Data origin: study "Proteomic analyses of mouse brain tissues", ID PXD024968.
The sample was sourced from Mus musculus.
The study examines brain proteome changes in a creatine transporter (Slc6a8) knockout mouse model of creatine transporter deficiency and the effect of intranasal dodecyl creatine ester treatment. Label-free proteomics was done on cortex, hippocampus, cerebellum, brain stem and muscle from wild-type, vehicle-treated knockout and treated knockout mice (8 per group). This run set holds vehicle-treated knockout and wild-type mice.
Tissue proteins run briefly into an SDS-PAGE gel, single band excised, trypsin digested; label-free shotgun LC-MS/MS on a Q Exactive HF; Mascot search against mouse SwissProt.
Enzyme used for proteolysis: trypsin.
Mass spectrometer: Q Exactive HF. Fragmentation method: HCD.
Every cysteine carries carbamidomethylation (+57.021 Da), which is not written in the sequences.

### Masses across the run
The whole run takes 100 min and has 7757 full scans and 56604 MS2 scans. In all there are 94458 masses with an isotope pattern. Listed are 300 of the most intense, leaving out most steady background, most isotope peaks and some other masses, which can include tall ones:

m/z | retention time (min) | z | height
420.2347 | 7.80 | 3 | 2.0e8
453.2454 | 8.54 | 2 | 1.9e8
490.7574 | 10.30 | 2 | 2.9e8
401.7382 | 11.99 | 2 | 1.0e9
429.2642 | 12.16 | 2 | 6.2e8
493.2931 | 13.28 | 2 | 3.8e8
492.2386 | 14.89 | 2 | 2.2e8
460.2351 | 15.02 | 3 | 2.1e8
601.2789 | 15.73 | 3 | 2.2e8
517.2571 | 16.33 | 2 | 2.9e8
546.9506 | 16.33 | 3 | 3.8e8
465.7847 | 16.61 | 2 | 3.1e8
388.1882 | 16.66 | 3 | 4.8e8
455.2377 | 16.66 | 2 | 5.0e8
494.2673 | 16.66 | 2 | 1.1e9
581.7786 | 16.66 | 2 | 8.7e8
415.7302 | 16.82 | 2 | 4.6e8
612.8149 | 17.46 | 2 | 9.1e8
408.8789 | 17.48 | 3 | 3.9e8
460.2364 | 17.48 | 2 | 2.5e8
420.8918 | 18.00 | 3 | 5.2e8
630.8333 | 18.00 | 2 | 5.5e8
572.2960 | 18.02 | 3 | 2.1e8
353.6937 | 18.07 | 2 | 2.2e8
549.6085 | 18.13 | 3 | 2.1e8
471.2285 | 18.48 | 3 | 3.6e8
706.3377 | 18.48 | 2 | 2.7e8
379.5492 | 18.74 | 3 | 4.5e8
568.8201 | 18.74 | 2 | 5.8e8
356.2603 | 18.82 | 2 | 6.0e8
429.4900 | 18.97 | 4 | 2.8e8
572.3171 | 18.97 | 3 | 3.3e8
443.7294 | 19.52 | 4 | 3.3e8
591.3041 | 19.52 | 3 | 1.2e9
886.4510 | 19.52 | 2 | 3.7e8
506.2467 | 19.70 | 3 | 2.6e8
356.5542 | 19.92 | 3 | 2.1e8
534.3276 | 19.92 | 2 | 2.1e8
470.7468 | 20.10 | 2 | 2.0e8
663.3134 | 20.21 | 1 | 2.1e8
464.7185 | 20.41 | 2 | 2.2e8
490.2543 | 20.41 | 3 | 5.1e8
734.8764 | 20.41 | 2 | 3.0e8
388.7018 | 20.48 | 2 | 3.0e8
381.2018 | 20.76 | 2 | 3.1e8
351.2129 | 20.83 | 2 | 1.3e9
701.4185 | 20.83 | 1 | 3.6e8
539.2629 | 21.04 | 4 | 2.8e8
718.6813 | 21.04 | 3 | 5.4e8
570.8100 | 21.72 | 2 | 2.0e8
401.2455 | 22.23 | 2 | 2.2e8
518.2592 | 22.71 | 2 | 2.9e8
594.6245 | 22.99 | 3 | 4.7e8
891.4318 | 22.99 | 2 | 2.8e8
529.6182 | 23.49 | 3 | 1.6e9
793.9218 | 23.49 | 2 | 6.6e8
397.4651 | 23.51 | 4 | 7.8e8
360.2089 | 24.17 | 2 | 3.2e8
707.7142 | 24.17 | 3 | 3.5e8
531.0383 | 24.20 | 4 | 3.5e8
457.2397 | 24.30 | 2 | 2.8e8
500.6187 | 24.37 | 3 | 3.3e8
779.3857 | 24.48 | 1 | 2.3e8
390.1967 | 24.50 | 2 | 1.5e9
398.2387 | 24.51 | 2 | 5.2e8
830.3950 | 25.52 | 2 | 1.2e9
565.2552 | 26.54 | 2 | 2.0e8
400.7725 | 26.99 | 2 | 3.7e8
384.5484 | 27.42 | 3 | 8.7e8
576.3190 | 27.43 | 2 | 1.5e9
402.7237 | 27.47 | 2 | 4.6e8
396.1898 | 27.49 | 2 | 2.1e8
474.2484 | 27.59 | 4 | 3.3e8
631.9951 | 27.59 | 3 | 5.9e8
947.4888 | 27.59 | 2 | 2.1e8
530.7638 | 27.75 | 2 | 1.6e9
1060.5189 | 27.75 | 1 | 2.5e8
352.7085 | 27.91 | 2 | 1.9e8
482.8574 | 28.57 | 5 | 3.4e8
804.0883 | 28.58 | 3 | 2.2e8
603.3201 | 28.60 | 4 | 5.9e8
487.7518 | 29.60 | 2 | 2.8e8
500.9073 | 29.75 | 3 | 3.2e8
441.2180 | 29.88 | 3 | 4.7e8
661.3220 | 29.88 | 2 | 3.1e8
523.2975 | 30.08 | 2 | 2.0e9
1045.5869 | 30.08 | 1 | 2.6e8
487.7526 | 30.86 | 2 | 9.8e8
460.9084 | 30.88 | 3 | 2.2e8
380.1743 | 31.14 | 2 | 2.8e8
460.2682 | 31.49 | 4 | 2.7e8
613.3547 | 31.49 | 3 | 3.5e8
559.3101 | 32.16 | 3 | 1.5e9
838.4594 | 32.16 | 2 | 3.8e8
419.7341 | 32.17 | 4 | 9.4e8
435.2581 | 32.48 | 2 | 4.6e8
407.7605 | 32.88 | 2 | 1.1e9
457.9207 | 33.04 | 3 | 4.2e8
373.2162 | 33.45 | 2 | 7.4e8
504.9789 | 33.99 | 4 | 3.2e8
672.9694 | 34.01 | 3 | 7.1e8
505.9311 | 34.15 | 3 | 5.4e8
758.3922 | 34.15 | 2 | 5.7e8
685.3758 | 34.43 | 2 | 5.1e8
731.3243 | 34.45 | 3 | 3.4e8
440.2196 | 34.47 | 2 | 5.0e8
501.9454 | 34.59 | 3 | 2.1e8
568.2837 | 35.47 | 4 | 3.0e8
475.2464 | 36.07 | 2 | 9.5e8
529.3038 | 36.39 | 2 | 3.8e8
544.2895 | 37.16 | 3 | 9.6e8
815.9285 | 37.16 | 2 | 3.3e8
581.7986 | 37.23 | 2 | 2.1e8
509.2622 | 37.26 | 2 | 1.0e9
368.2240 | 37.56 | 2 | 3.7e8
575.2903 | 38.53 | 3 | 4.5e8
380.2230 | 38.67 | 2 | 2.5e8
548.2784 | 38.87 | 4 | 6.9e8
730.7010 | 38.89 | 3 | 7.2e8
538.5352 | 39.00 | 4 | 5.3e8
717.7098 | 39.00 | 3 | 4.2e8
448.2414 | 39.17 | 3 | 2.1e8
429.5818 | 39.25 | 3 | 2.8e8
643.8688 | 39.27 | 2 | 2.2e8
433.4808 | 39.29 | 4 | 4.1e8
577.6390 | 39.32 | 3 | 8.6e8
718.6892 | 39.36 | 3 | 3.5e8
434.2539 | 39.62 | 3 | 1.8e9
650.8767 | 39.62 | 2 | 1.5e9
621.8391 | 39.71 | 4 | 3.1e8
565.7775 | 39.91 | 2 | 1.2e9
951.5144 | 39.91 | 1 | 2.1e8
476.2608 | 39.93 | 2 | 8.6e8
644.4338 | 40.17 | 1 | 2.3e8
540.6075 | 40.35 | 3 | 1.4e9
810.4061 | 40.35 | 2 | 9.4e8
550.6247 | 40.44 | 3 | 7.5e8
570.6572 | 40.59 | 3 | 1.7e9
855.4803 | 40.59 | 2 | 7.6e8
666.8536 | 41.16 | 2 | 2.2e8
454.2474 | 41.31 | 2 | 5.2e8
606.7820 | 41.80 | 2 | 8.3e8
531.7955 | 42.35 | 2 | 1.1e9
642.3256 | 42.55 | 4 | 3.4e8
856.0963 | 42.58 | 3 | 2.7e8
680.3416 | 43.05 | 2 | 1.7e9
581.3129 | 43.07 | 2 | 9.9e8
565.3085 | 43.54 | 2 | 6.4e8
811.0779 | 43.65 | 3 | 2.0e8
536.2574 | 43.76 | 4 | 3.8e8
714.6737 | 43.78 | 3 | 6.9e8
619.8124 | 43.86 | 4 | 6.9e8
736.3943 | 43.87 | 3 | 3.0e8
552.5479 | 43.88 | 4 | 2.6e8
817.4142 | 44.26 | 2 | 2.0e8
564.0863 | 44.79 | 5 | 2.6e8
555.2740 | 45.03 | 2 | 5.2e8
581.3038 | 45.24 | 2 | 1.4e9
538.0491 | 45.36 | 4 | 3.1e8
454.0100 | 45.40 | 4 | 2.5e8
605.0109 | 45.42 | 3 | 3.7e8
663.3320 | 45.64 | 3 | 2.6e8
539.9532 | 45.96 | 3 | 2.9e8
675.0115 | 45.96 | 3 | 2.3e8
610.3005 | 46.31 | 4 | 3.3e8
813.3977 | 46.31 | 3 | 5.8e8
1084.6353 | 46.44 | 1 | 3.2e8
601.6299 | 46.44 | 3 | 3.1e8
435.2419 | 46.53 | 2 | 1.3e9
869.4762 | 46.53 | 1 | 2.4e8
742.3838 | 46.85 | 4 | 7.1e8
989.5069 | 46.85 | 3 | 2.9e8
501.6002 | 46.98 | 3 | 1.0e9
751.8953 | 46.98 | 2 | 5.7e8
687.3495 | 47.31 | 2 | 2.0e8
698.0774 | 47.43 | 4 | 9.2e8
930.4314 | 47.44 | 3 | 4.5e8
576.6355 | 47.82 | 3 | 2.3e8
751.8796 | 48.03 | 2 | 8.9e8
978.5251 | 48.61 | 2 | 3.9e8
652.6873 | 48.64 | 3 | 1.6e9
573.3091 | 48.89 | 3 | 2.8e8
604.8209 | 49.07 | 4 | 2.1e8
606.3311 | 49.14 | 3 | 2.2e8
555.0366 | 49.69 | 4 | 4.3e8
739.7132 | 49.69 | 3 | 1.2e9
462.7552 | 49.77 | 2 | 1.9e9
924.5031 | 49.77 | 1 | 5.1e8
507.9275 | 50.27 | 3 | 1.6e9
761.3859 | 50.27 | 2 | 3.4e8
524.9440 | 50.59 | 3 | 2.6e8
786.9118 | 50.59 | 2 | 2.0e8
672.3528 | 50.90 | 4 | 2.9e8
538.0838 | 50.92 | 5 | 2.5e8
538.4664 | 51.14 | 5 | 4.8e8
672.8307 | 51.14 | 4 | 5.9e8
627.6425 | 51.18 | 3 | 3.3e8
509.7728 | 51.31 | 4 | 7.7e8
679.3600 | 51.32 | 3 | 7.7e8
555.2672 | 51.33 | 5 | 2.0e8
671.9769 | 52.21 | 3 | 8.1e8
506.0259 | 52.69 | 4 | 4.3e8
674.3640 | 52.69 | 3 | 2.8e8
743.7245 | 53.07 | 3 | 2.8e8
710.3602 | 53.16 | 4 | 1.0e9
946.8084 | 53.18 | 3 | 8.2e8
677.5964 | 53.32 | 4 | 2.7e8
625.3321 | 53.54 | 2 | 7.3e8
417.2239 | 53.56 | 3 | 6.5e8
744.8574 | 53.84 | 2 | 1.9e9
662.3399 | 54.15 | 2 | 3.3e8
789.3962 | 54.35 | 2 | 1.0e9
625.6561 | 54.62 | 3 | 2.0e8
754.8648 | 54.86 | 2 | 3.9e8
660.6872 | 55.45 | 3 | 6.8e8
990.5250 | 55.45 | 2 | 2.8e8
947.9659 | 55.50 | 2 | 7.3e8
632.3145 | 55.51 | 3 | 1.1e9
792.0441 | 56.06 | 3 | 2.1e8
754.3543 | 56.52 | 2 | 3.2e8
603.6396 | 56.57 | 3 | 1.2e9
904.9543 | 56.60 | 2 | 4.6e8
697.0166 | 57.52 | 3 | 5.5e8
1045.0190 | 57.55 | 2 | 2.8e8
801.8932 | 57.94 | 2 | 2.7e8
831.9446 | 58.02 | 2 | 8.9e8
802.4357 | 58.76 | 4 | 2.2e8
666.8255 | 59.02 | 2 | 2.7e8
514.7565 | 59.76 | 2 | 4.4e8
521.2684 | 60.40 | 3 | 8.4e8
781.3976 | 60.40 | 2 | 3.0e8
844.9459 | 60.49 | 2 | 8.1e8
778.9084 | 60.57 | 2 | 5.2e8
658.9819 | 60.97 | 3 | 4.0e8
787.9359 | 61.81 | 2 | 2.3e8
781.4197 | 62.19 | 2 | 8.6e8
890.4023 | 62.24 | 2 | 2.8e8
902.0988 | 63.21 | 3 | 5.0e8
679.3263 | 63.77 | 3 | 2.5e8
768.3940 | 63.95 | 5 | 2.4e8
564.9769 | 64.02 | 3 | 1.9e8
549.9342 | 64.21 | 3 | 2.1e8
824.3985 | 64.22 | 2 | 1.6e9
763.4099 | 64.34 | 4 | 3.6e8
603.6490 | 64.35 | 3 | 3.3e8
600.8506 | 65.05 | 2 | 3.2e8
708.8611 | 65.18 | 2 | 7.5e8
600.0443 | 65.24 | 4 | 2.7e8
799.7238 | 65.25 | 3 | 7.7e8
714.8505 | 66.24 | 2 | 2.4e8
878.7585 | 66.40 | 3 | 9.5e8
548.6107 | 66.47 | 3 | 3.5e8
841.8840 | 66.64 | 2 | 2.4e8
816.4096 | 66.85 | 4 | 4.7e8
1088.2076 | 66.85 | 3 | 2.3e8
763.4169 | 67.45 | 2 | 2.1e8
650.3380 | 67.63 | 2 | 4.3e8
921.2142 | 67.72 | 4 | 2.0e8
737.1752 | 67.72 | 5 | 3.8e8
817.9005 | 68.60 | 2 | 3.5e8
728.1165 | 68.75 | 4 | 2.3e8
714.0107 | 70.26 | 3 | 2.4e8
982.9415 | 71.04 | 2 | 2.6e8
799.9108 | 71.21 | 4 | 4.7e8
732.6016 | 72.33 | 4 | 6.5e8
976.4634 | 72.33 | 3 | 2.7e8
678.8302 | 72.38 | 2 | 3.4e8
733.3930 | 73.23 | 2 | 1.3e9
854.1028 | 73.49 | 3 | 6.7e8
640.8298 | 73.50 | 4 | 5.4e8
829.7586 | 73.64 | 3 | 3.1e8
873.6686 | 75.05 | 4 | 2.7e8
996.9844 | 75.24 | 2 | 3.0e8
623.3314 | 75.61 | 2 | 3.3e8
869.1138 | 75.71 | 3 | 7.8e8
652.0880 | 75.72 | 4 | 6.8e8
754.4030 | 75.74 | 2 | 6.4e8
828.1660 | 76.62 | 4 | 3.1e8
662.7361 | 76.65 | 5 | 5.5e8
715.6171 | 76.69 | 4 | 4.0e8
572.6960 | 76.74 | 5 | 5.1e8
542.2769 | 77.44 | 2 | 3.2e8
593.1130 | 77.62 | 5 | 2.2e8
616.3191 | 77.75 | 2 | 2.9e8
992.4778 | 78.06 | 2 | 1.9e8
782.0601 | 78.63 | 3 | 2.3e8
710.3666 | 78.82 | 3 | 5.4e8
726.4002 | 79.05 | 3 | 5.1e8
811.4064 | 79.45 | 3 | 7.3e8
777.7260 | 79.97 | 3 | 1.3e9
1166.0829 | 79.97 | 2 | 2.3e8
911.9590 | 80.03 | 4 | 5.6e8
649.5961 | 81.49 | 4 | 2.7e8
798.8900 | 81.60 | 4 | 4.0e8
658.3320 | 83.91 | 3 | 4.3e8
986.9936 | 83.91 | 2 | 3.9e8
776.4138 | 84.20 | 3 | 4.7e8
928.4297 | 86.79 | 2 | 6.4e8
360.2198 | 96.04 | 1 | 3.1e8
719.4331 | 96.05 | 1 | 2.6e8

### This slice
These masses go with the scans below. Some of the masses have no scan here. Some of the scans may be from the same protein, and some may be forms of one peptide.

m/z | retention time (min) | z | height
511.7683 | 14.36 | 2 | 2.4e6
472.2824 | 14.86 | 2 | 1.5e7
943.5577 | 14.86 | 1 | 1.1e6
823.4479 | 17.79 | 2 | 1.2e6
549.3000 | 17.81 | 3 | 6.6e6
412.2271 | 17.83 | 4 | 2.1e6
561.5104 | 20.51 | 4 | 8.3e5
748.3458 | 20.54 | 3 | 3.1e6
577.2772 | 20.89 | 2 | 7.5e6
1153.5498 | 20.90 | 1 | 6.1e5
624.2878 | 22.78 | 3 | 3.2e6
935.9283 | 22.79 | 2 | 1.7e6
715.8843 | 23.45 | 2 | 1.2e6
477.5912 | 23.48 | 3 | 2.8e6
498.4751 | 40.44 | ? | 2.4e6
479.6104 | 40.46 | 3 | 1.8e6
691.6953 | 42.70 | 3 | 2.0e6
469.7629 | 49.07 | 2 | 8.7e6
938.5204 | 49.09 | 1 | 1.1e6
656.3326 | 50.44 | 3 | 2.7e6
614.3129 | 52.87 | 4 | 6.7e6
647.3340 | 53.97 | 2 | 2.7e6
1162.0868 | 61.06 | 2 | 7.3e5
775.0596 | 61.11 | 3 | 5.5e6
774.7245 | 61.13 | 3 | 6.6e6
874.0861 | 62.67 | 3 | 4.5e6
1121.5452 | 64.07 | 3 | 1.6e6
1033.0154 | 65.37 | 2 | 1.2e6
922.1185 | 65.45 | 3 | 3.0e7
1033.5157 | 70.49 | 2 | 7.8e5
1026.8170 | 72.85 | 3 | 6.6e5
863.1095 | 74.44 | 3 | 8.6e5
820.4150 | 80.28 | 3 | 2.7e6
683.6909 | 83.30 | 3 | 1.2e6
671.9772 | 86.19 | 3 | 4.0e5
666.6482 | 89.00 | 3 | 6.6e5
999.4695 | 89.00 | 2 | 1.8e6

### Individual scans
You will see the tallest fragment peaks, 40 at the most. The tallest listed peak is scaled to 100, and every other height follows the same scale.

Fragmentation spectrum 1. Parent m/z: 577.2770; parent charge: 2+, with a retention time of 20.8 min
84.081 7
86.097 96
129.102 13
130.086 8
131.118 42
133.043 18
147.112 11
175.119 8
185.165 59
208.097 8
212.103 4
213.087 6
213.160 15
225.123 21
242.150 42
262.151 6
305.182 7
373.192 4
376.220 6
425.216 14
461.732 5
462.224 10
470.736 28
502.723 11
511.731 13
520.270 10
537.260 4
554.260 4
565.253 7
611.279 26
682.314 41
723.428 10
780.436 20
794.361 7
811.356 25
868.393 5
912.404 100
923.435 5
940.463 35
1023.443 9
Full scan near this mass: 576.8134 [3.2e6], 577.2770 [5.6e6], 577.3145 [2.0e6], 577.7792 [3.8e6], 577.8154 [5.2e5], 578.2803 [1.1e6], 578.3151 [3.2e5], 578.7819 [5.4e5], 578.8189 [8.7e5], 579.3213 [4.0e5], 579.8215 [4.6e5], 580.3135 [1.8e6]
Assignments:
175.119	y1
262.151	y2
425.216	y3
554.260	y4
611.279	y5
682.314	y6
811.356	y7
912.404	y8
242.150	b2
1023.443	y9-NH3
511.731	y9-H2O^2
225.123	b2-NH3
86.097	Imm-L/I
First choice: LQTEAGEYSR - 99%
Protein: Myosin-8 (Myh8, P13542)
Probably co-isolated: LVCGPHIASAK [z=2] - y1 147.112, b2 213.160, y3 305.182, b3 373.192, y4 376.220, y8 780.436, y9 940.463

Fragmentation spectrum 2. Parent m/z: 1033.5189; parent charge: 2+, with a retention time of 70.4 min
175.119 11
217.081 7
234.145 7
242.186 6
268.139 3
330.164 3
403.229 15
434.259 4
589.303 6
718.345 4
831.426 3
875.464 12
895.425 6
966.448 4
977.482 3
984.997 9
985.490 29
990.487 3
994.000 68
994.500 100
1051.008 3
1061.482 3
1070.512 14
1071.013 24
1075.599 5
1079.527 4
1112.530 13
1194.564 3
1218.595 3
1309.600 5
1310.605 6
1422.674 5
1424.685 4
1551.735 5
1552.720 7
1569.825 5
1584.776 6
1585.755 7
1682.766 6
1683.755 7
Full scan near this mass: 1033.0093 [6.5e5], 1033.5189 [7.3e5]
Assignments:
217.081	b2
330.164	b3
589.303	b5
718.345	b6
831.426	b7
1061.482	b9
First choice: SELKMEIDDLSSNAEAIAK selected as M+2 - 65% or something unlisted - 35%
Protein: Myosin-8 (Myh8, P13542), if the peptide is right

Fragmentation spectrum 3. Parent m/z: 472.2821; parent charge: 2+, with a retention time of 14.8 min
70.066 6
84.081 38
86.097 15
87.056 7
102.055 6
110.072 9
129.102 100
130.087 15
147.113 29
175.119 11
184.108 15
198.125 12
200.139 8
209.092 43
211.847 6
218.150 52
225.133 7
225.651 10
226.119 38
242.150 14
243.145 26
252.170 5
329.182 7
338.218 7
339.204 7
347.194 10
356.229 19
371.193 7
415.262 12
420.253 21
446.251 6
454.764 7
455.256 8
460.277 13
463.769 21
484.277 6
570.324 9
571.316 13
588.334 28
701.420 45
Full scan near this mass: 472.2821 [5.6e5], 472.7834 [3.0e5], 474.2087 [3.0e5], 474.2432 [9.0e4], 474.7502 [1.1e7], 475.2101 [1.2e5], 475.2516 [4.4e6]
Assignments:
147.113	y1
218.150	y2
347.194	y3
460.277	y4
588.334	y5
701.420	y6
415.262	y7^2
243.145	b2
356.229	b3
129.102	y1-H2O
130.087	y1-NH3
200.139	y2-H2O
329.182	y3-H2O
570.324	y5-H2O
225.133	b2-H2O
226.119	b2-NH3
338.218	b3-H2O
339.204	b3-NH3
87.056	a1
463.769	precursor-NH3^2
242.150	int. IQ
371.193	int. QLE
484.277	int. IQLE
84.081	Imm-K-NH3
86.097	Imm-L/I
102.055	Imm-E
First choice: NKIQLEAK - 99%
Protein: Myosin-8 (Myh8, P13542) (or a close relative)

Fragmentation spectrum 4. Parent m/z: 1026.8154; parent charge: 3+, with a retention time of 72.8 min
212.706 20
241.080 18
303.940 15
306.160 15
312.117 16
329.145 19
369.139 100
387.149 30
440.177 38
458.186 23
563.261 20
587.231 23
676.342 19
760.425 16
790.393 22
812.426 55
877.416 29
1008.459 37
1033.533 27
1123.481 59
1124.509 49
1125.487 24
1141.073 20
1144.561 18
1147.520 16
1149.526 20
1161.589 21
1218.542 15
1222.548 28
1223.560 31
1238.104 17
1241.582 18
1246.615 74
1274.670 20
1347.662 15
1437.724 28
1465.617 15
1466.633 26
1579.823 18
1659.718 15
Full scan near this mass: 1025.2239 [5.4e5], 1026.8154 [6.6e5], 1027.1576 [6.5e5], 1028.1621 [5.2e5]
Assignments:
760.425	y7
1033.533	y9
1161.589	y10
1274.670	y11
1437.724	y12
1579.823	y14
1246.615	y23^2
387.149	b3
458.186	b4
587.231	b5
1144.561	y10-NH3
1238.104	y23-NH3^2
241.080	b2-H2O
369.139	b3-H2O
440.177	b4-H2O
329.145	int. EQA
First choice: EEQAEPDGTEVADKAAYLQCLNSADLLK - 90%
Protein: Myosin-8 (Myh8, P13542)
Probably co-isolated: LKEAQNTCAMLTTFNEVDMSNIQEMR [z=3] - y2 306.160, y4 563.261, y5 676.342, y7 877.416, y8 1008.459, y9 1123.481, b10 1147.520, y10 1222.548

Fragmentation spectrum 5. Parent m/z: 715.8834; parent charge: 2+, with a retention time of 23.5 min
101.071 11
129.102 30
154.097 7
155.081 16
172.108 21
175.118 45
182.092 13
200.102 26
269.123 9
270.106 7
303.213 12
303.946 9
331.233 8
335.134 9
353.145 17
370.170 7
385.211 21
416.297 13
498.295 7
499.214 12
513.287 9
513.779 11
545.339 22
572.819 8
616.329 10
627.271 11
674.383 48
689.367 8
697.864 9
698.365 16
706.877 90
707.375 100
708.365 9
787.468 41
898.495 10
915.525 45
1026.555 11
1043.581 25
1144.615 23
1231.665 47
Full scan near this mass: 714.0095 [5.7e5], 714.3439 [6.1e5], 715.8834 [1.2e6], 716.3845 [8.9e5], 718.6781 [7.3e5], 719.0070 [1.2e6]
Assignments:
175.118	y1
303.213	y2
416.297	y3
545.339	y4
674.383	y5
787.468	y6
915.525	y7
1043.581	y8
572.819	y9^2
1231.665	y10
616.329	y10^2
200.102	b2
898.495	y7-NH3
1026.555	y8-NH3
513.287	y8-H2O^2
513.779	y8-NH3^2
182.092	b2-H2O
269.123	b3-H2O
270.106	b3-NH3
370.170	b4-H2O
499.214	b5-NH3
627.271	b6-NH3
101.071	a1
172.108	a2
706.877	precursor-H2O^2
707.375	precursor-NH3^2
First choice: QASTQQIEELKR - 99%
Protein: Myosin-8 (Myh8, P13542)

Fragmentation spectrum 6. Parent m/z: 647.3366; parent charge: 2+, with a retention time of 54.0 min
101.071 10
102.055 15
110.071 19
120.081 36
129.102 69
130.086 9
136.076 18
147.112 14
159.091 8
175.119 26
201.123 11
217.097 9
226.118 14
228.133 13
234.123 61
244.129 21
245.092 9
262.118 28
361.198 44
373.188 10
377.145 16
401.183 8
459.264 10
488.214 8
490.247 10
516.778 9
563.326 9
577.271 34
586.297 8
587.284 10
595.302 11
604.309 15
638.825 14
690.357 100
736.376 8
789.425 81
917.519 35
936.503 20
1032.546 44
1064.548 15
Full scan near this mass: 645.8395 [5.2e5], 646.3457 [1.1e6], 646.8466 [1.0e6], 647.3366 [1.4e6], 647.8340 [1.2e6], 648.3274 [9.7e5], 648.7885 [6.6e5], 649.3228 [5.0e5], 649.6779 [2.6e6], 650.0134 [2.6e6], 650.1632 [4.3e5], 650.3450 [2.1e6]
Assignments:
175.119	y1
361.198	y2
577.271	y4
690.357	y5
789.425	y6
917.519	y7
459.264	y7^2
1032.546	y8
516.778	y8^2
262.118	b2
377.145	b3
604.309	b5
245.092	b2-NH3
488.214	b4-NH3
586.297	b5-H2O
587.284	b5-NH3
234.123	a2
638.825	precursor-NH3^2
201.123	int. LS
244.129	int. DK
102.055	Imm-E
120.081	Imm-F
159.091	Imm-W
First choice: NFDKVLSEWR - 90%
Protein: Myosin-8 (Myh8, P13542)

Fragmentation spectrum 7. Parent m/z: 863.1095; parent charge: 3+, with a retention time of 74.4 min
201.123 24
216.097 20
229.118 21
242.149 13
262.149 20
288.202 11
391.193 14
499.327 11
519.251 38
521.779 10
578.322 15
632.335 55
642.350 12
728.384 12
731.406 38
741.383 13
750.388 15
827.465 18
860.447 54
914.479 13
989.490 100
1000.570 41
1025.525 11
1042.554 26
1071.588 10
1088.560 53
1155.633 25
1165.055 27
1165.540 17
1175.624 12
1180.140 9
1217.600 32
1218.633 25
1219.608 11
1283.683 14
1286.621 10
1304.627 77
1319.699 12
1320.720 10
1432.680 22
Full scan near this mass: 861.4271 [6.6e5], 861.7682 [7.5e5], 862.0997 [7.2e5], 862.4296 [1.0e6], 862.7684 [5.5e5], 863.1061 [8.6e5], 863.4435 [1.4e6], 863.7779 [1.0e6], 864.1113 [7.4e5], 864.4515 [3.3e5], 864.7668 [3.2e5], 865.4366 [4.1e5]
Assignments:
262.149	y2
391.193	y3
519.251	y4
632.335	y5
731.406	y6
860.447	y7
989.490	y8
1088.560	y9
1217.600	y10
1304.627	y11
1432.680	y12
499.327	b4
728.384	b6
827.465	b7
914.479	b8
1042.554	b9
521.779	b9^2
1155.633	b10
578.322	b10^2
1283.683	b11
642.350	b11^2
750.388	b13^2
1286.621	y11-H2O
1025.525	b9-NH3
741.383	b13-H2O^2
201.123	int. EV-CO
216.097	int. SQ
229.118	int. EV
242.149	int. QL
First choice: KKLENDVSQLQSEVEEVIQESR - 99%
Protein: Myosin-8 (Myh8, P13542)

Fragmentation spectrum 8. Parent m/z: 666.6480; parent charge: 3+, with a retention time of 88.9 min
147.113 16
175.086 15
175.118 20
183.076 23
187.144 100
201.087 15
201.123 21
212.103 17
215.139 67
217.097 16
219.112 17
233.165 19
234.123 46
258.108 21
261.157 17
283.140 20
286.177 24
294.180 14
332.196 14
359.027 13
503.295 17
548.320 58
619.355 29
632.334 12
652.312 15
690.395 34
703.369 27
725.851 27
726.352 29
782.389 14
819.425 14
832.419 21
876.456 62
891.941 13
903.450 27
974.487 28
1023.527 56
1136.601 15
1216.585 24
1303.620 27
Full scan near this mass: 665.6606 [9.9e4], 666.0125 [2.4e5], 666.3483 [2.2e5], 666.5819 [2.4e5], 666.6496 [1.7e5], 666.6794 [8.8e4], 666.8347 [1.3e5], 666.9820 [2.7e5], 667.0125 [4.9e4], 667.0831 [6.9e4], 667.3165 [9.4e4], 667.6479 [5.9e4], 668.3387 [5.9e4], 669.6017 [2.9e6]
Assignments:
175.118	y1
548.320	y4
619.355	y5
690.395	y6
819.425	y7
876.456	y8
1023.527	y9
1136.601	y10
201.087	b2
258.108	b3
725.851	y13-NH3^2
183.076	b2-H2O
332.196	int. AIF
726.352	y13-NH3^2+i
First choice: [Acetyl]-SAGSDAEMAIFGEAAPYLR - 99%
Protein: Myosin-8 (Myh8, P13542)

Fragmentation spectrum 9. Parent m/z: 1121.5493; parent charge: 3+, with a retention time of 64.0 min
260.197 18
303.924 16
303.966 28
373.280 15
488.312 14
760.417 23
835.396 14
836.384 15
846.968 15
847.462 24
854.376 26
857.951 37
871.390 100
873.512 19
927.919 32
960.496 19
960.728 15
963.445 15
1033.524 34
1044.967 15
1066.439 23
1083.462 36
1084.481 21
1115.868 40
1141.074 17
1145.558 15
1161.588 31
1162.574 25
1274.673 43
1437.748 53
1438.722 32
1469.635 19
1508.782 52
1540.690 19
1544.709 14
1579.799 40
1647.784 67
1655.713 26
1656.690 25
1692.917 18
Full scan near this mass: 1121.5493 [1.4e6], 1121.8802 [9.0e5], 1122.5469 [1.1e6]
Relative to scan 4, this peptide measures about 284.20 Da heavier. Shared peaks include scan 4's y7, y9, y10, y11, y12 and y14.
Assignments:
260.197	y2
373.280	y3
488.312	y4
760.417	y7
873.512	y8
1033.524	y9
1161.588	y10
1274.673	y11
1437.748	y12
1508.782	y13
1579.799	y14
871.390	b7
1083.462	b9
1469.635	b13
1540.690	b14
1655.713	b15
927.919	b17^2
963.445	b18^2
1044.967	b19^2
854.376	b7-NH3
1066.439	b9-NH3
1115.868	precursor-NH3^3
First choice: QREEQAEPDGTEVADKAAYLQCLNSADLLK - 99%
Protein: Myosin-8 (Myh8, P13542)

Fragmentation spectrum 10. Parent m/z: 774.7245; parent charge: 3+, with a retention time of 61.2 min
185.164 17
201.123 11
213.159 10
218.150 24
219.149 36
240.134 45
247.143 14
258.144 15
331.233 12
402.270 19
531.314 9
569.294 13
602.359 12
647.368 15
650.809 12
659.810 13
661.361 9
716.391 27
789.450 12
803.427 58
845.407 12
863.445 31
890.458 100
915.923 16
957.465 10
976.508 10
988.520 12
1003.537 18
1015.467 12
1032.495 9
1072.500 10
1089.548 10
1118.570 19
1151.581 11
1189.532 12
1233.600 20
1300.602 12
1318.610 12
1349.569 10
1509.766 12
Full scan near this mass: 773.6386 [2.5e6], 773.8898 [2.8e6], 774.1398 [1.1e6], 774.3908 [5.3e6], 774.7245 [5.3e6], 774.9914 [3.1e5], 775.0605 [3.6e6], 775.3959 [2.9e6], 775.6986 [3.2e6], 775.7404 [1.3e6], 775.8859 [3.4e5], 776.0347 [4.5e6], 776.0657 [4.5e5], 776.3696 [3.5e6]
Assignments:
218.150	y2
331.233	y3
402.270	y4
531.314	y5
602.359	y6
716.391	y7
803.427	y8
890.458	y9
1003.537	y10
1118.570	y11
1233.600	y12
1032.495	y19^2
258.144	b2
1318.610	b11
659.810	b11^2
201.123	y2-NH3
240.134	b2-H2O
569.294	b5-H2O
957.465	b8-H2O
1300.602	b11-H2O
650.809	b11-H2O^2
First choice: EKSELKMEIDDLSSNAEAIAK selected as M+1 - 99%
Protein: Myosin-8 (Myh8, P13542)

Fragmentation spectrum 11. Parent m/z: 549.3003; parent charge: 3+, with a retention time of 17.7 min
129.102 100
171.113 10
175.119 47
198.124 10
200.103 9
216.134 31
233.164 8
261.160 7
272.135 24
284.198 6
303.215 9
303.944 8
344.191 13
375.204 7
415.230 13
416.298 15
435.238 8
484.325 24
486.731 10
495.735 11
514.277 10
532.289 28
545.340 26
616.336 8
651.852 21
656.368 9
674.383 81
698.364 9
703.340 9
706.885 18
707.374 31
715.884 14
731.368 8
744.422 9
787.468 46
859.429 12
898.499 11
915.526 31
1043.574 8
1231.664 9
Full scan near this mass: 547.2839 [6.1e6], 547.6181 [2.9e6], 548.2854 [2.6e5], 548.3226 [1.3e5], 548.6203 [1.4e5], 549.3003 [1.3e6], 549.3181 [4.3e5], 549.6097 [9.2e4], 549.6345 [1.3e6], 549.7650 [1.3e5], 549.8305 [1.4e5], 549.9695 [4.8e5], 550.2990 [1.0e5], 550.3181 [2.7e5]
Relative to scan 5, this peptide measures about 215.13 Da heavier. The peaks in common include scan 5's y2, y3, y4, y5, y6, y7, y10 and y10^2. Moved by the same mass: that scan's b2 to 415.230 (b4 here).
Assignments:
175.119	y1
303.215	y2
416.298	y3
545.340	y4
674.383	y5
787.468	y6
915.526	y7
1231.664	y10
616.336	y10^2
651.852	y11^2
715.884	y12^2
216.134	b2
344.191	b3
415.230	b4
731.368	b7
859.429	b8
656.368	y5-H2O
898.499	y7-NH3
706.885	y12-H2O^2
707.374	y12-NH3^2
198.124	b2-H2O
200.103	int. QA
First choice: SKQASTQQIEELKR - 99%
Protein: Myosin-8 (Myh8, P13542)

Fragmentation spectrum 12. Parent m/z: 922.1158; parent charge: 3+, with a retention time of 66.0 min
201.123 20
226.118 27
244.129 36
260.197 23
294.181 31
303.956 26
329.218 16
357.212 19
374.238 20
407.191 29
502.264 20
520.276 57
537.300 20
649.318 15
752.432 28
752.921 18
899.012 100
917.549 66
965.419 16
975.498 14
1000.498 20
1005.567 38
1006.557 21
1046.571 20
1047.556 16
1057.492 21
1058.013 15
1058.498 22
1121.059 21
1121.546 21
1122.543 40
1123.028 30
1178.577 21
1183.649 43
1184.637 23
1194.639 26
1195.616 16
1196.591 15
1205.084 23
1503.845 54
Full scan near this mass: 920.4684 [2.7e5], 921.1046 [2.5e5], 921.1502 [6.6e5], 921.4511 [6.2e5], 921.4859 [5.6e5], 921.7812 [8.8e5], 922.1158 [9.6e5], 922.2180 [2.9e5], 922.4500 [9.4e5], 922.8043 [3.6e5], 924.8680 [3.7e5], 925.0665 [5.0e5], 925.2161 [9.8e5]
Assignments:
260.197	y2
374.238	y3
537.300	y4
1058.498	y18^2
1123.028	y19^2
407.191	b3
520.276	b4
649.318	b5
357.212	y3-NH3
502.264	b4-H2O
First choice: YDKIEDMAM[Oxidation]MTHLHEPGVLYNLK - 30% or YDKIEDM[Oxidation]AMMTHLHEPGVLYNLK - 30% or YDKIEDMAMM[Oxidation]THLHEPGVLYNLK - 25%
Protein: Myosin-8 (Myh8, P13542)

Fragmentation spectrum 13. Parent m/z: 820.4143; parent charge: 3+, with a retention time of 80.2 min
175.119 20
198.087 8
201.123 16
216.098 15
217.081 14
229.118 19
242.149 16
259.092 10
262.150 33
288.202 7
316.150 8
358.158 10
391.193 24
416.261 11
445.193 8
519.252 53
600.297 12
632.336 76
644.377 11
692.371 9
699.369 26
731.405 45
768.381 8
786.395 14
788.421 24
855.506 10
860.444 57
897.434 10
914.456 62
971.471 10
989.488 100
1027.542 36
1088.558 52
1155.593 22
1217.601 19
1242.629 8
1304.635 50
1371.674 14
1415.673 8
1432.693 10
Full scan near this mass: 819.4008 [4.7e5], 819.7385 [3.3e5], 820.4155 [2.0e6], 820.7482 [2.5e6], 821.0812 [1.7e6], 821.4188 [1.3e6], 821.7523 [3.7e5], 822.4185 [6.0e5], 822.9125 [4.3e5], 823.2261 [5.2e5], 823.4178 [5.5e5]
Against scan 7, the neutral mass is about 128.09 Da lighter. Recurring here: that scan's y5, y6, y7, y8, y9, y10, y11 and y12. Shifted by that mass: scan 7's b6 to 600.297 (b5 here), b7 to 699.369 (b6 here), b8 to 786.395 (b7 here), b9 to 914.456 (b8 here), b10 to 1027.542 (b9 here).
Assignments:
175.119	y1
262.150	y2
391.193	y3
519.252	y4
632.336	y5
731.405	y6
860.444	y7
989.488	y8
1088.558	y9
1217.601	y10
1304.635	y11
1432.693	y12
600.297	b5
699.369	b6
786.395	b7
914.456	b8
1027.542	b9
1155.593	b10
1242.629	b11
1371.674	b12
971.471	y8-H2O
1415.673	y12-NH3
768.381	b7-H2O
897.434	b8-NH3
198.087	int. SQ-H2O
201.123	int. EV-CO
216.098	int. SQ
217.081	int. SE
229.118	int. EV
242.149	int. QL
259.092	int. EE
316.150	int. SEV
358.158	int. EVE
445.193	int. SEVE
First choice: KLENDVSQLQSEVEEVIQESR - 99%
Protein: Myosin-8 (Myh8, P13542)

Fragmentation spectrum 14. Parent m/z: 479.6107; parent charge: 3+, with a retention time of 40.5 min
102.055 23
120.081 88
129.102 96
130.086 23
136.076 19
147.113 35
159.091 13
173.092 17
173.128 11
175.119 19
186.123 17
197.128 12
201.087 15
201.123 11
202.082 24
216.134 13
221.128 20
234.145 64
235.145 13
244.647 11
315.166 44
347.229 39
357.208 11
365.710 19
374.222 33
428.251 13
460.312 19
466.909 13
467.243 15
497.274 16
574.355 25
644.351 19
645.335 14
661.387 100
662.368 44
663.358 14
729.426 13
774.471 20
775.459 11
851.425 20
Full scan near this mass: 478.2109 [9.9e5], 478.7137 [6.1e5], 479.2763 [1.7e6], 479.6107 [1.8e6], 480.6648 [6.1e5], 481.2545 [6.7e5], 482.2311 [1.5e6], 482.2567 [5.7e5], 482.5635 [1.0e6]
Assignments:
147.113	y1
234.145	y2
347.229	y3
460.312	y4
574.355	y5
661.387	y6
774.471	y7
129.102	b2^2
130.086	y1-NH3
216.134	y2-H2O
173.128	int. IS-CO
201.123	int. IS
202.082	int. SN
315.166	int. ISN
428.251	int. ISNL
102.055	Imm-E
120.081	Imm-F
First choice: KKEFEISNLISK selected as M+1 - 99%
Protein: Myosin-8 (Myh8, P13542)

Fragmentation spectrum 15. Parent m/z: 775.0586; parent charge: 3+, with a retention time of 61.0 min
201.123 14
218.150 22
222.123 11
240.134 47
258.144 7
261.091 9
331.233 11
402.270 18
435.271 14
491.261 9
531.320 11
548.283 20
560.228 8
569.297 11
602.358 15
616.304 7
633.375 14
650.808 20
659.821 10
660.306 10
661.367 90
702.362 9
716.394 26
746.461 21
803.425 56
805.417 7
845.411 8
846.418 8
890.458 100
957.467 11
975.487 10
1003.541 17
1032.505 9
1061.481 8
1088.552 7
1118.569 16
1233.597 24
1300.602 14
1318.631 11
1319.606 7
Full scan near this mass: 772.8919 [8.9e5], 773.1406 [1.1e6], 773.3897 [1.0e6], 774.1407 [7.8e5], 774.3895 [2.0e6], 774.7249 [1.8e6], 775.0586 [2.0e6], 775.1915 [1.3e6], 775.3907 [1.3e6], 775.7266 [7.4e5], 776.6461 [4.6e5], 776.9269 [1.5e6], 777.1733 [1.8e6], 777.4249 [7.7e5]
Assignments:
218.150	y2
331.233	y3
402.270	y4
531.320	y5
602.358	y6
716.394	y7
803.425	y8
890.458	y9
1003.541	y10
1118.569	y11
1233.597	y12
1032.505	y19^2
258.144	b2
975.487	b8
1088.552	b9
1318.631	b11
659.821	b11^2
201.123	y2-NH3
240.134	b2-H2O
569.297	b5-H2O
957.467	b8-H2O
1300.602	b11-H2O
650.808	b11-H2O^2
261.091	int. ME
First choice: EKSELKMEIDDLSSNAEAIAK selected as M+2 - 99%
Protein: Myosin-8 (Myh8, P13542)

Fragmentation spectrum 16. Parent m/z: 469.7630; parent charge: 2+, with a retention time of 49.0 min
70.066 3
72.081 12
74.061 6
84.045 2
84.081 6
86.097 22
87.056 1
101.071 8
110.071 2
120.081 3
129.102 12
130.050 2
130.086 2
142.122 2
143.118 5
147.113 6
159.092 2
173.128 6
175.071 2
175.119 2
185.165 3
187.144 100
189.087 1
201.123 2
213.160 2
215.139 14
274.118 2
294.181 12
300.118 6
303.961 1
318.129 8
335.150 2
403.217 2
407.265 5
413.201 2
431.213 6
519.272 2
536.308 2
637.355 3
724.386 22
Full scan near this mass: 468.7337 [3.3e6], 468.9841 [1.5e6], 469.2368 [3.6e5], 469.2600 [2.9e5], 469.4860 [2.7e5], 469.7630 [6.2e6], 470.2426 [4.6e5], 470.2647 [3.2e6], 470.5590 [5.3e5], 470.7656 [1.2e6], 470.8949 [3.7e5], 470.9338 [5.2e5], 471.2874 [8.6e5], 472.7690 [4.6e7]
Assignments:
147.113	y1
294.181	y2
407.265	y3
536.308	y4
637.355	y5
724.386	y6
215.139	b2
403.217	b4
129.102	y1-H2O
130.086	y1-NH3
74.061	a1
187.144	a2
173.128	int. LS-CO
189.087	int. ST
201.123	int. LS
300.118	int. STE-H2O
318.129	int. STE
431.213	int. LSTE
84.045	Imm-E-H2O
84.081	Imm-K-NH3
86.097	Imm-L/I
120.081	Imm-F
First choice: TLSTELFK - 99%
Protein: Myosin-8 (Myh8, P13542)

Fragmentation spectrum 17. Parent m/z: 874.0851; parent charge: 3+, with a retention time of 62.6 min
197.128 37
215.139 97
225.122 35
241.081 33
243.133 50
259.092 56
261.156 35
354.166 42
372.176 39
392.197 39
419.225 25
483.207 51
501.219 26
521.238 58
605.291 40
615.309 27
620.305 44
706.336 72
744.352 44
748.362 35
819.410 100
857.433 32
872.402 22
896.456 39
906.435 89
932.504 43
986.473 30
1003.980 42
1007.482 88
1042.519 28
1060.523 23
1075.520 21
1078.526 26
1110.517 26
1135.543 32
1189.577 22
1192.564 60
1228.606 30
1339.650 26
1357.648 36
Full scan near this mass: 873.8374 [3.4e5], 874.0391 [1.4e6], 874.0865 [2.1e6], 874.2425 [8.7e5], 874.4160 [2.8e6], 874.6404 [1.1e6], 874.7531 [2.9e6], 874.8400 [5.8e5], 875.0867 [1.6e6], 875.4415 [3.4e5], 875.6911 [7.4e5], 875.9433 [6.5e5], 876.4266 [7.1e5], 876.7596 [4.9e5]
Assignments:
261.156	y2
392.197	y3
521.238	y4
620.305	y5
748.362	y6
819.410	y7
906.435	y8
1007.482	y9
1078.526	y10
1135.543	y11
1192.564	y12
1003.980	y19^2
1060.523	y20^2
243.133	b2
372.176	b3
501.219	b4
986.473	b8
1228.606	b10
1357.648	b11
225.122	b2-H2O
354.166	b3-H2O
483.207	b4-H2O
1339.650	b11-H2O
706.336	b12-NH3^2
215.139	a2
241.081	int. EE-H2O
259.092	int. EE
First choice: ELEEISERLEEAGGATSAQVEMNK - 99%
Protein: Myosin-8 (Myh8, P13542)

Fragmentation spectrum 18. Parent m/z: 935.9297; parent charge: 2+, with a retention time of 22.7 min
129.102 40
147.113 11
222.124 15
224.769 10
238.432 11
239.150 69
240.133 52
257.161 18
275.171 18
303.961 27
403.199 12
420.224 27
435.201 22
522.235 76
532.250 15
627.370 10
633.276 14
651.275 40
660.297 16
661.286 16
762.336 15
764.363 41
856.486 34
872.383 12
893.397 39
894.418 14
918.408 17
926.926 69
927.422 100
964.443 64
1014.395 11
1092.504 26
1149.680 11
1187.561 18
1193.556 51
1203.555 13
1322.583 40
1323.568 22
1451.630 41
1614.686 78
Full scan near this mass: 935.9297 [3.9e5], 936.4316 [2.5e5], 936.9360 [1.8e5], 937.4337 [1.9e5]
Assignments:
147.113	y1
275.171	y2
435.201	y3
522.235	y4
651.275	y5
764.363	y6
893.397	y7
964.443	y8
1092.504	y9
1193.556	y10
1322.583	y11
1451.630	y12
1614.686	y13
257.161	b2
420.224	b3
129.102	y1-H2O
633.276	y5-H2O
239.150	b2-H2O
240.133	b2-NH3
403.199	b3-NH3
660.297	b5-H2O
661.286	b5-NH3
762.336	b6-NH3
1203.555	b10-NH3
926.926	precursor-H2O^2
927.422	precursor-NH3^2
First choice: QKYEETQAELESCQK - 99%
Protein: Myosin-8 (Myh8, P13542)

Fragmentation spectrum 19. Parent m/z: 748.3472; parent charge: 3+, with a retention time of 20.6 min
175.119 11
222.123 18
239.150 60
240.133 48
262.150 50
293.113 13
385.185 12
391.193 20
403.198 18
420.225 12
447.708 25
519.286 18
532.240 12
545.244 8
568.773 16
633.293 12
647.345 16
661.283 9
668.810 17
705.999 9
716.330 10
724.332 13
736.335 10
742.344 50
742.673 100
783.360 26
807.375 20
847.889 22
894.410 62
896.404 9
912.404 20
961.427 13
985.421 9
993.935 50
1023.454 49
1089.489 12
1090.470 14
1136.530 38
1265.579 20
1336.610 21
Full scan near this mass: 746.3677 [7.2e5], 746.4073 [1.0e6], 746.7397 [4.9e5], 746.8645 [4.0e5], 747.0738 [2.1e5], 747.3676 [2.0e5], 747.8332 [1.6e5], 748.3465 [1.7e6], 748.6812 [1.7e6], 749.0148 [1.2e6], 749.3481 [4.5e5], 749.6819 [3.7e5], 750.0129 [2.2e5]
Compared with scan 18, the neutral mass is about 372.17 Da heavier. The peaks in common include that scan's b3. Moved by the same mass: that scan's y1 to 519.286 (y4 here), y2 to 647.345 (y5 here), y3 to 807.375 (y6 here), y4 to 894.410 (y7 here), y5 to 1023.454 (y8 here).
Assignments:
175.119	y1
262.150	y2
391.193	y3
519.286	y4
647.345	y5
807.375	y6
894.410	y7
447.708	y7^2
1023.454	y8
1136.530	y9
568.773	y9^2
1265.579	y10
633.293	y10^2
1336.610	y11
668.810	y11^2
783.360	y13^2
847.889	y14^2
912.404	y15^2
993.935	y16^2
420.225	b3
724.332	y12-NH3^2
985.421	y16-NH3^2
239.150	b2-H2O
240.133	b2-NH3
403.198	b3-NH3
532.240	b4-NH3
661.283	b5-NH3
961.427	b8-NH3
1089.489	b9-H2O
1090.470	b9-NH3
545.244	b9-H2O^2
742.344	precursor-H2O^3
742.673	precursor-NH3^3
293.113	int. YE
First choice: QKYEETQAELESCQKESR - 99%
Protein: Myosin-8 (Myh8, P13542)

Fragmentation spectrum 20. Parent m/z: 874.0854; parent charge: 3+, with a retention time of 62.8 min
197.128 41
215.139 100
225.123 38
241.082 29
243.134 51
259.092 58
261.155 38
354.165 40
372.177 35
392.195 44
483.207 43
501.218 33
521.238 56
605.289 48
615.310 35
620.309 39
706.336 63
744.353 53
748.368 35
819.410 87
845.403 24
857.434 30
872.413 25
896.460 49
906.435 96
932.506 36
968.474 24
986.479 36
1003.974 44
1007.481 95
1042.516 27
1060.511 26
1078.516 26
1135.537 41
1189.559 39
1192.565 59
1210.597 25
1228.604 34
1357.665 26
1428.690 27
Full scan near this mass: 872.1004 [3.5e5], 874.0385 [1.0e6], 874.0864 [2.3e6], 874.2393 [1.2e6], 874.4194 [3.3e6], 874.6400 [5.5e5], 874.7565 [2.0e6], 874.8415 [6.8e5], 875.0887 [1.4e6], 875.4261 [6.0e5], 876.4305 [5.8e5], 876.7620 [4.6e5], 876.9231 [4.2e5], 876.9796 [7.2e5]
The same precursor as scan 17 and at about the same time. Recurring here: that scan's y7, y8, y9, y10, y11, y12, y19^2 and y20^2.
Assignments:
261.155	y2
392.195	y3
521.238	y4
620.309	y5
748.368	y6
819.410	y7
906.435	y8
1007.481	y9
1078.516	y10
1135.537	y11
1192.565	y12
1003.974	y19^2
1060.511	y20^2
1189.559	y22^2
243.134	b2
372.177	b3
501.218	b4
986.479	b8
1228.604	b10
1428.690	b12
225.123	b2-H2O
354.165	b3-H2O
483.207	b4-H2O
968.474	b8-H2O
1210.597	b10-H2O
706.336	b12-NH3^2
215.139	a2
241.082	int. EE-H2O
259.092	int. EE
First choice: ELEEISERLEEAGGATSAQVEMNK - 99%
Protein: Myosin-8 (Myh8, P13542)

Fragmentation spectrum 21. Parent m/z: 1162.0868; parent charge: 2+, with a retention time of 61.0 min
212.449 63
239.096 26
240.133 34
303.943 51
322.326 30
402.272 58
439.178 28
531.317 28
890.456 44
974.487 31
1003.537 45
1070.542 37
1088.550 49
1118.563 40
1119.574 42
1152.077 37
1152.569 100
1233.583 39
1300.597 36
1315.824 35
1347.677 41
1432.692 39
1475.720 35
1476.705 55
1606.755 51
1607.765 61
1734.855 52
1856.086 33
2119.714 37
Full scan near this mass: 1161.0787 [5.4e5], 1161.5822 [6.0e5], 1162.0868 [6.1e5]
Assignments:
402.272	y4
531.317	y5
890.456	y9
1003.537	y10
1118.563	y11
1233.583	y12
1475.720	y14
1606.755	y15
1734.855	y16
1088.550	b9
240.133	b2-H2O
1070.542	b9-H2O
1300.597	b11-H2O
1152.077	precursor-H2O^2
1152.569	precursor-NH3^2
1119.574	y11+i
1607.765	y15+i
First choice: EKSELKMEIDDLSSNAEAIAK selected as M+2 - 90%
Protein: Myosin-8 (Myh8, P13542)

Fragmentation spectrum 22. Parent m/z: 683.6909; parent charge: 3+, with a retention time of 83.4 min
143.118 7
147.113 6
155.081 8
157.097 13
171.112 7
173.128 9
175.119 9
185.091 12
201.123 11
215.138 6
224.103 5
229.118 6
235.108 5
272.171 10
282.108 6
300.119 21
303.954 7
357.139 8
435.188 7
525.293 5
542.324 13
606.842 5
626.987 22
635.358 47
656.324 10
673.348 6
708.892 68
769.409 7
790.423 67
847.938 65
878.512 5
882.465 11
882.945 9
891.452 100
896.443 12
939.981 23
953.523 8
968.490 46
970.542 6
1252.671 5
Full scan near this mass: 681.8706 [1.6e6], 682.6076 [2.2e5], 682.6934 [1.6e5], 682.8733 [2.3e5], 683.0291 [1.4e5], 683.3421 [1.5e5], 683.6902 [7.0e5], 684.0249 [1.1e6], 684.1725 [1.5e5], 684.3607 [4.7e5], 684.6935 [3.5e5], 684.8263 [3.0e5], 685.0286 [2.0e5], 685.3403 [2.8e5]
Assignments:
175.119	y1
272.171	y2
606.842	y10^2
635.358	y11^2
708.892	y12^2
790.423	y13^2
847.938	y14^2
891.452	y15^2
939.981	y16^2
626.987	y16^3
968.490	y17^2
171.112	b2
525.293	y4-NH3
656.324	y5-NH3
769.409	y6-NH3
1252.671	y11-NH3
882.945	y15-NH3^2
143.118	a2
155.081	int. GP
157.097	int. PS-CO
185.091	int. PS
282.108	int. PSD-H2O
300.119	int. PSD
357.139	int. GPSD
First choice: LGPSDYFGEIALLMNRPR - 99%
Protein: cAMP-dependent protein kinase type I-alpha regulatory subunit (Prkar1a, Q9DBC7)

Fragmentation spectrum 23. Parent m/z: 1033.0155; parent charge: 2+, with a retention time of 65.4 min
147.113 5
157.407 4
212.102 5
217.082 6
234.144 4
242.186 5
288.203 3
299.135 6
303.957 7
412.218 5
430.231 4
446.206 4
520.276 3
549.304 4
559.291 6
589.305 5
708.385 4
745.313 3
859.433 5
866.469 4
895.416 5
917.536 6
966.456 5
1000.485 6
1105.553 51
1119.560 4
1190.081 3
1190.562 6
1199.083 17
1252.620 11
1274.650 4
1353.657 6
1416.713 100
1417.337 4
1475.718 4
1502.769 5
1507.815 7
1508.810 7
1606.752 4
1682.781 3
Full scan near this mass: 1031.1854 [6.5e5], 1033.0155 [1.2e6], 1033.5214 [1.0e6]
Assignments:
147.113	y1
1475.718	y14
1606.752	y15
217.082	b2
589.305	b5
First choice: SELKMEIDDLSSNAEAIAK selected as M+1 - 55% or something unlisted - 45%
Protein: Myosin-8 (Myh8, P13542), if the peptide is right

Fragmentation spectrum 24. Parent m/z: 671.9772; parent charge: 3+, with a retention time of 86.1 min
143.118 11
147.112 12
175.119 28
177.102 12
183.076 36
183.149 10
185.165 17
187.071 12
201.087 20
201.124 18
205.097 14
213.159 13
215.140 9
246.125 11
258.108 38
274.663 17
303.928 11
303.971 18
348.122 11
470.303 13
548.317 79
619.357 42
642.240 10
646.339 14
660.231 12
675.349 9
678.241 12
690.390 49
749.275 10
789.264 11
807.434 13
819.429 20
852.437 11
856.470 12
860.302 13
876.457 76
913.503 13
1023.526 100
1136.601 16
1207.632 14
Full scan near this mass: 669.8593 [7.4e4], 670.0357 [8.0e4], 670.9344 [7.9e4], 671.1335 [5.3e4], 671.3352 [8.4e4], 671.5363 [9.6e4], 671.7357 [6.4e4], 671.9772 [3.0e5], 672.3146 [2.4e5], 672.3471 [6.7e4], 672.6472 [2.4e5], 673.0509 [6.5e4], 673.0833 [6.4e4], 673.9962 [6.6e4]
Compared with scan 8, this peptide measures about 15.99 Da heavier. Shared peaks include scan 8's y1, y4, y5, y6, y7, y8, y9 and y10.
Assignments:
175.119	y1
548.317	y4
274.663	y4^2
619.357	y5
690.390	y6
819.429	y7
876.457	y8
1023.526	y9
1136.601	y10
201.087	b2
258.108	b3
183.076	b2-H2O
642.240	b7-H2O
789.264	b8-H2O
860.302	b9-H2O
177.102	int. FG-CO
187.071	int. DA
205.097	int. FG
348.122	int. AEM[Oxidation]
First choice: [Acetyl]-SAGSDAEM[Oxidation]AIFGEAAPYLR - 99%
Protein: Myosin-8 (Myh8, P13542)

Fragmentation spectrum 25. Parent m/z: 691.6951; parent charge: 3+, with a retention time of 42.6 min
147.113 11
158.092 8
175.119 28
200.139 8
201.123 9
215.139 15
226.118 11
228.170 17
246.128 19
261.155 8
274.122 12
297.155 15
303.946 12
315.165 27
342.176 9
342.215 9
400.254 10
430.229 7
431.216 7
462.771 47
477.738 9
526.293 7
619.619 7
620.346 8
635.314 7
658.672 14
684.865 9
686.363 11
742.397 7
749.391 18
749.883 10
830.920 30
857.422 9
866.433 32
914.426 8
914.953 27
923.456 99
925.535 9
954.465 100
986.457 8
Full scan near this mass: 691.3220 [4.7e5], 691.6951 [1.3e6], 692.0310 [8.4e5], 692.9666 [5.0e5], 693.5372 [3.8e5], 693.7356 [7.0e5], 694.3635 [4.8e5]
Assignments:
175.119	y1
462.771	y7^2
620.346	y10^2
684.865	y11^2
749.391	y12^2
830.920	y13^2
866.433	y14^2
923.456	y15^2
658.672	y16^3
228.170	b2
342.215	b3
158.092	y1-NH3
857.422	y14-H2O^2
914.953	y15-NH3^2
201.123	int. SL
215.139	int. TL
First choice: VKNAYEESLDHLETLRR - 99%
Protein: Myosin-8 (Myh8, P13542)

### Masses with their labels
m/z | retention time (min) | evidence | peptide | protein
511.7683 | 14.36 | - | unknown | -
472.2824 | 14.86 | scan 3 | NKIQLEAK | Myh8 (or a close relative)
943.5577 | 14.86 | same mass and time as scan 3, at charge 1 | NKIQLEAK | Myh8 (or a close relative)
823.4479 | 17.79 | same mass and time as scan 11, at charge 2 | SKQASTQQIEELKR | Myh8
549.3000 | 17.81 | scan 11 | SKQASTQQIEELKR | Myh8
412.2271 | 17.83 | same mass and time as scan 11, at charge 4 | SKQASTQQIEELKR | Myh8
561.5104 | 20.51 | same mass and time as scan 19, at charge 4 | QKYEETQAELESCQKESR | Myh8
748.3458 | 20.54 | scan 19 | QKYEETQAELESCQKESR | Myh8
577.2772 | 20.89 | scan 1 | LQTEAGEYSR | Myh8
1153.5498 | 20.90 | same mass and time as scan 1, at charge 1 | LQTEAGEYSR | Myh8
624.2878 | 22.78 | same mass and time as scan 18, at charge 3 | QKYEETQAELESCQK | Myh8
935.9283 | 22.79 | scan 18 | QKYEETQAELESCQK | Myh8
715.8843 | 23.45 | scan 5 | QASTQQIEELKR | Myh8
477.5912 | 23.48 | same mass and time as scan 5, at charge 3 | QASTQQIEELKR | Myh8
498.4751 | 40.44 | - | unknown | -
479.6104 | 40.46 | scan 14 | KKEFEISNLISK selected as M+1 | Myh8
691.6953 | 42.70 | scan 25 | VKNAYEESLDHLETLRR | Myh8
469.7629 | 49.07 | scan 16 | TLSTELFK | Myh8
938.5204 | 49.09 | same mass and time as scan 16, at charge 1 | TLSTELFK | Myh8
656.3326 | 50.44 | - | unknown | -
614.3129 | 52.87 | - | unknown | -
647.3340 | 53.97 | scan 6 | NFDKVLSEWR | Myh8
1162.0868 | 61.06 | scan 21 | EKSELKMEIDDLSSNAEAIAK selected as M+2 | Myh8
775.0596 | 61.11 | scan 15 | EKSELKMEIDDLSSNAEAIAK selected as M+2 | Myh8
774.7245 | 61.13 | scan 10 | EKSELKMEIDDLSSNAEAIAK selected as M+1 | Myh8
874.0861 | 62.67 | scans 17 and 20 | ELEEISERLEEAGGATSAQVEMNK | Myh8
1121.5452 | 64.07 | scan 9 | QREEQAEPDGTEVADKAAYLQCLNSADLLK | Myh8
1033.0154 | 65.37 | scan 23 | SELKMEIDDLSSNAEAIAK selected as M+1 (uncertain) | Myh8, if the peptide is right
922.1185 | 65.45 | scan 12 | YDKIEDMAM[Oxidation]MTHLHEPGVLYNLK (site uncertain) | Myh8
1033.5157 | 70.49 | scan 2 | SELKMEIDDLSSNAEAIAK selected as M+2 (uncertain) | Myh8, if the peptide is right
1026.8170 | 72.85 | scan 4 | EEQAEPDGTEVADKAAYLQCLNSADLLK | Myh8
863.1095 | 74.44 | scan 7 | KKLENDVSQLQSEVEEVIQESR | Myh8
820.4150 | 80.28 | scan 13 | KLENDVSQLQSEVEEVIQESR | Myh8
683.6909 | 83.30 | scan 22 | LGPSDYFGEIALLMNRPR | Prkar1a
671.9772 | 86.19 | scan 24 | [Acetyl]-SAGSDAEM[Oxidation]AIFGEAAPYLR | Myh8
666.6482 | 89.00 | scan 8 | [Acetyl]-SAGSDAEMAIFGEAAPYLR | Myh8
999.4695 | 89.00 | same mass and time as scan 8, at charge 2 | [Acetyl]-SAGSDAEMAIFGEAAPYLR | Myh8

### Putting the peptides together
- Scans 1, 3, 4, 5, 6, 7, 8, 9, 10, 11, 12, 13, 14, 15, 16, 17, 18, 19, 20, 21, 24 and 25: 18 peptides of Myosin-8 (Myh8, P13542). These scans cover residues 2-20, 87-109, 371-400, 914-921, 1085-1096, 1145-1168, 1223-1243, 1283-1292, 1307-1320, 1451-1503 and 1731-1752 of its 1937 residues. 1 of the peptides could also come from a close relative. Scans 2 and 23 may belong here too.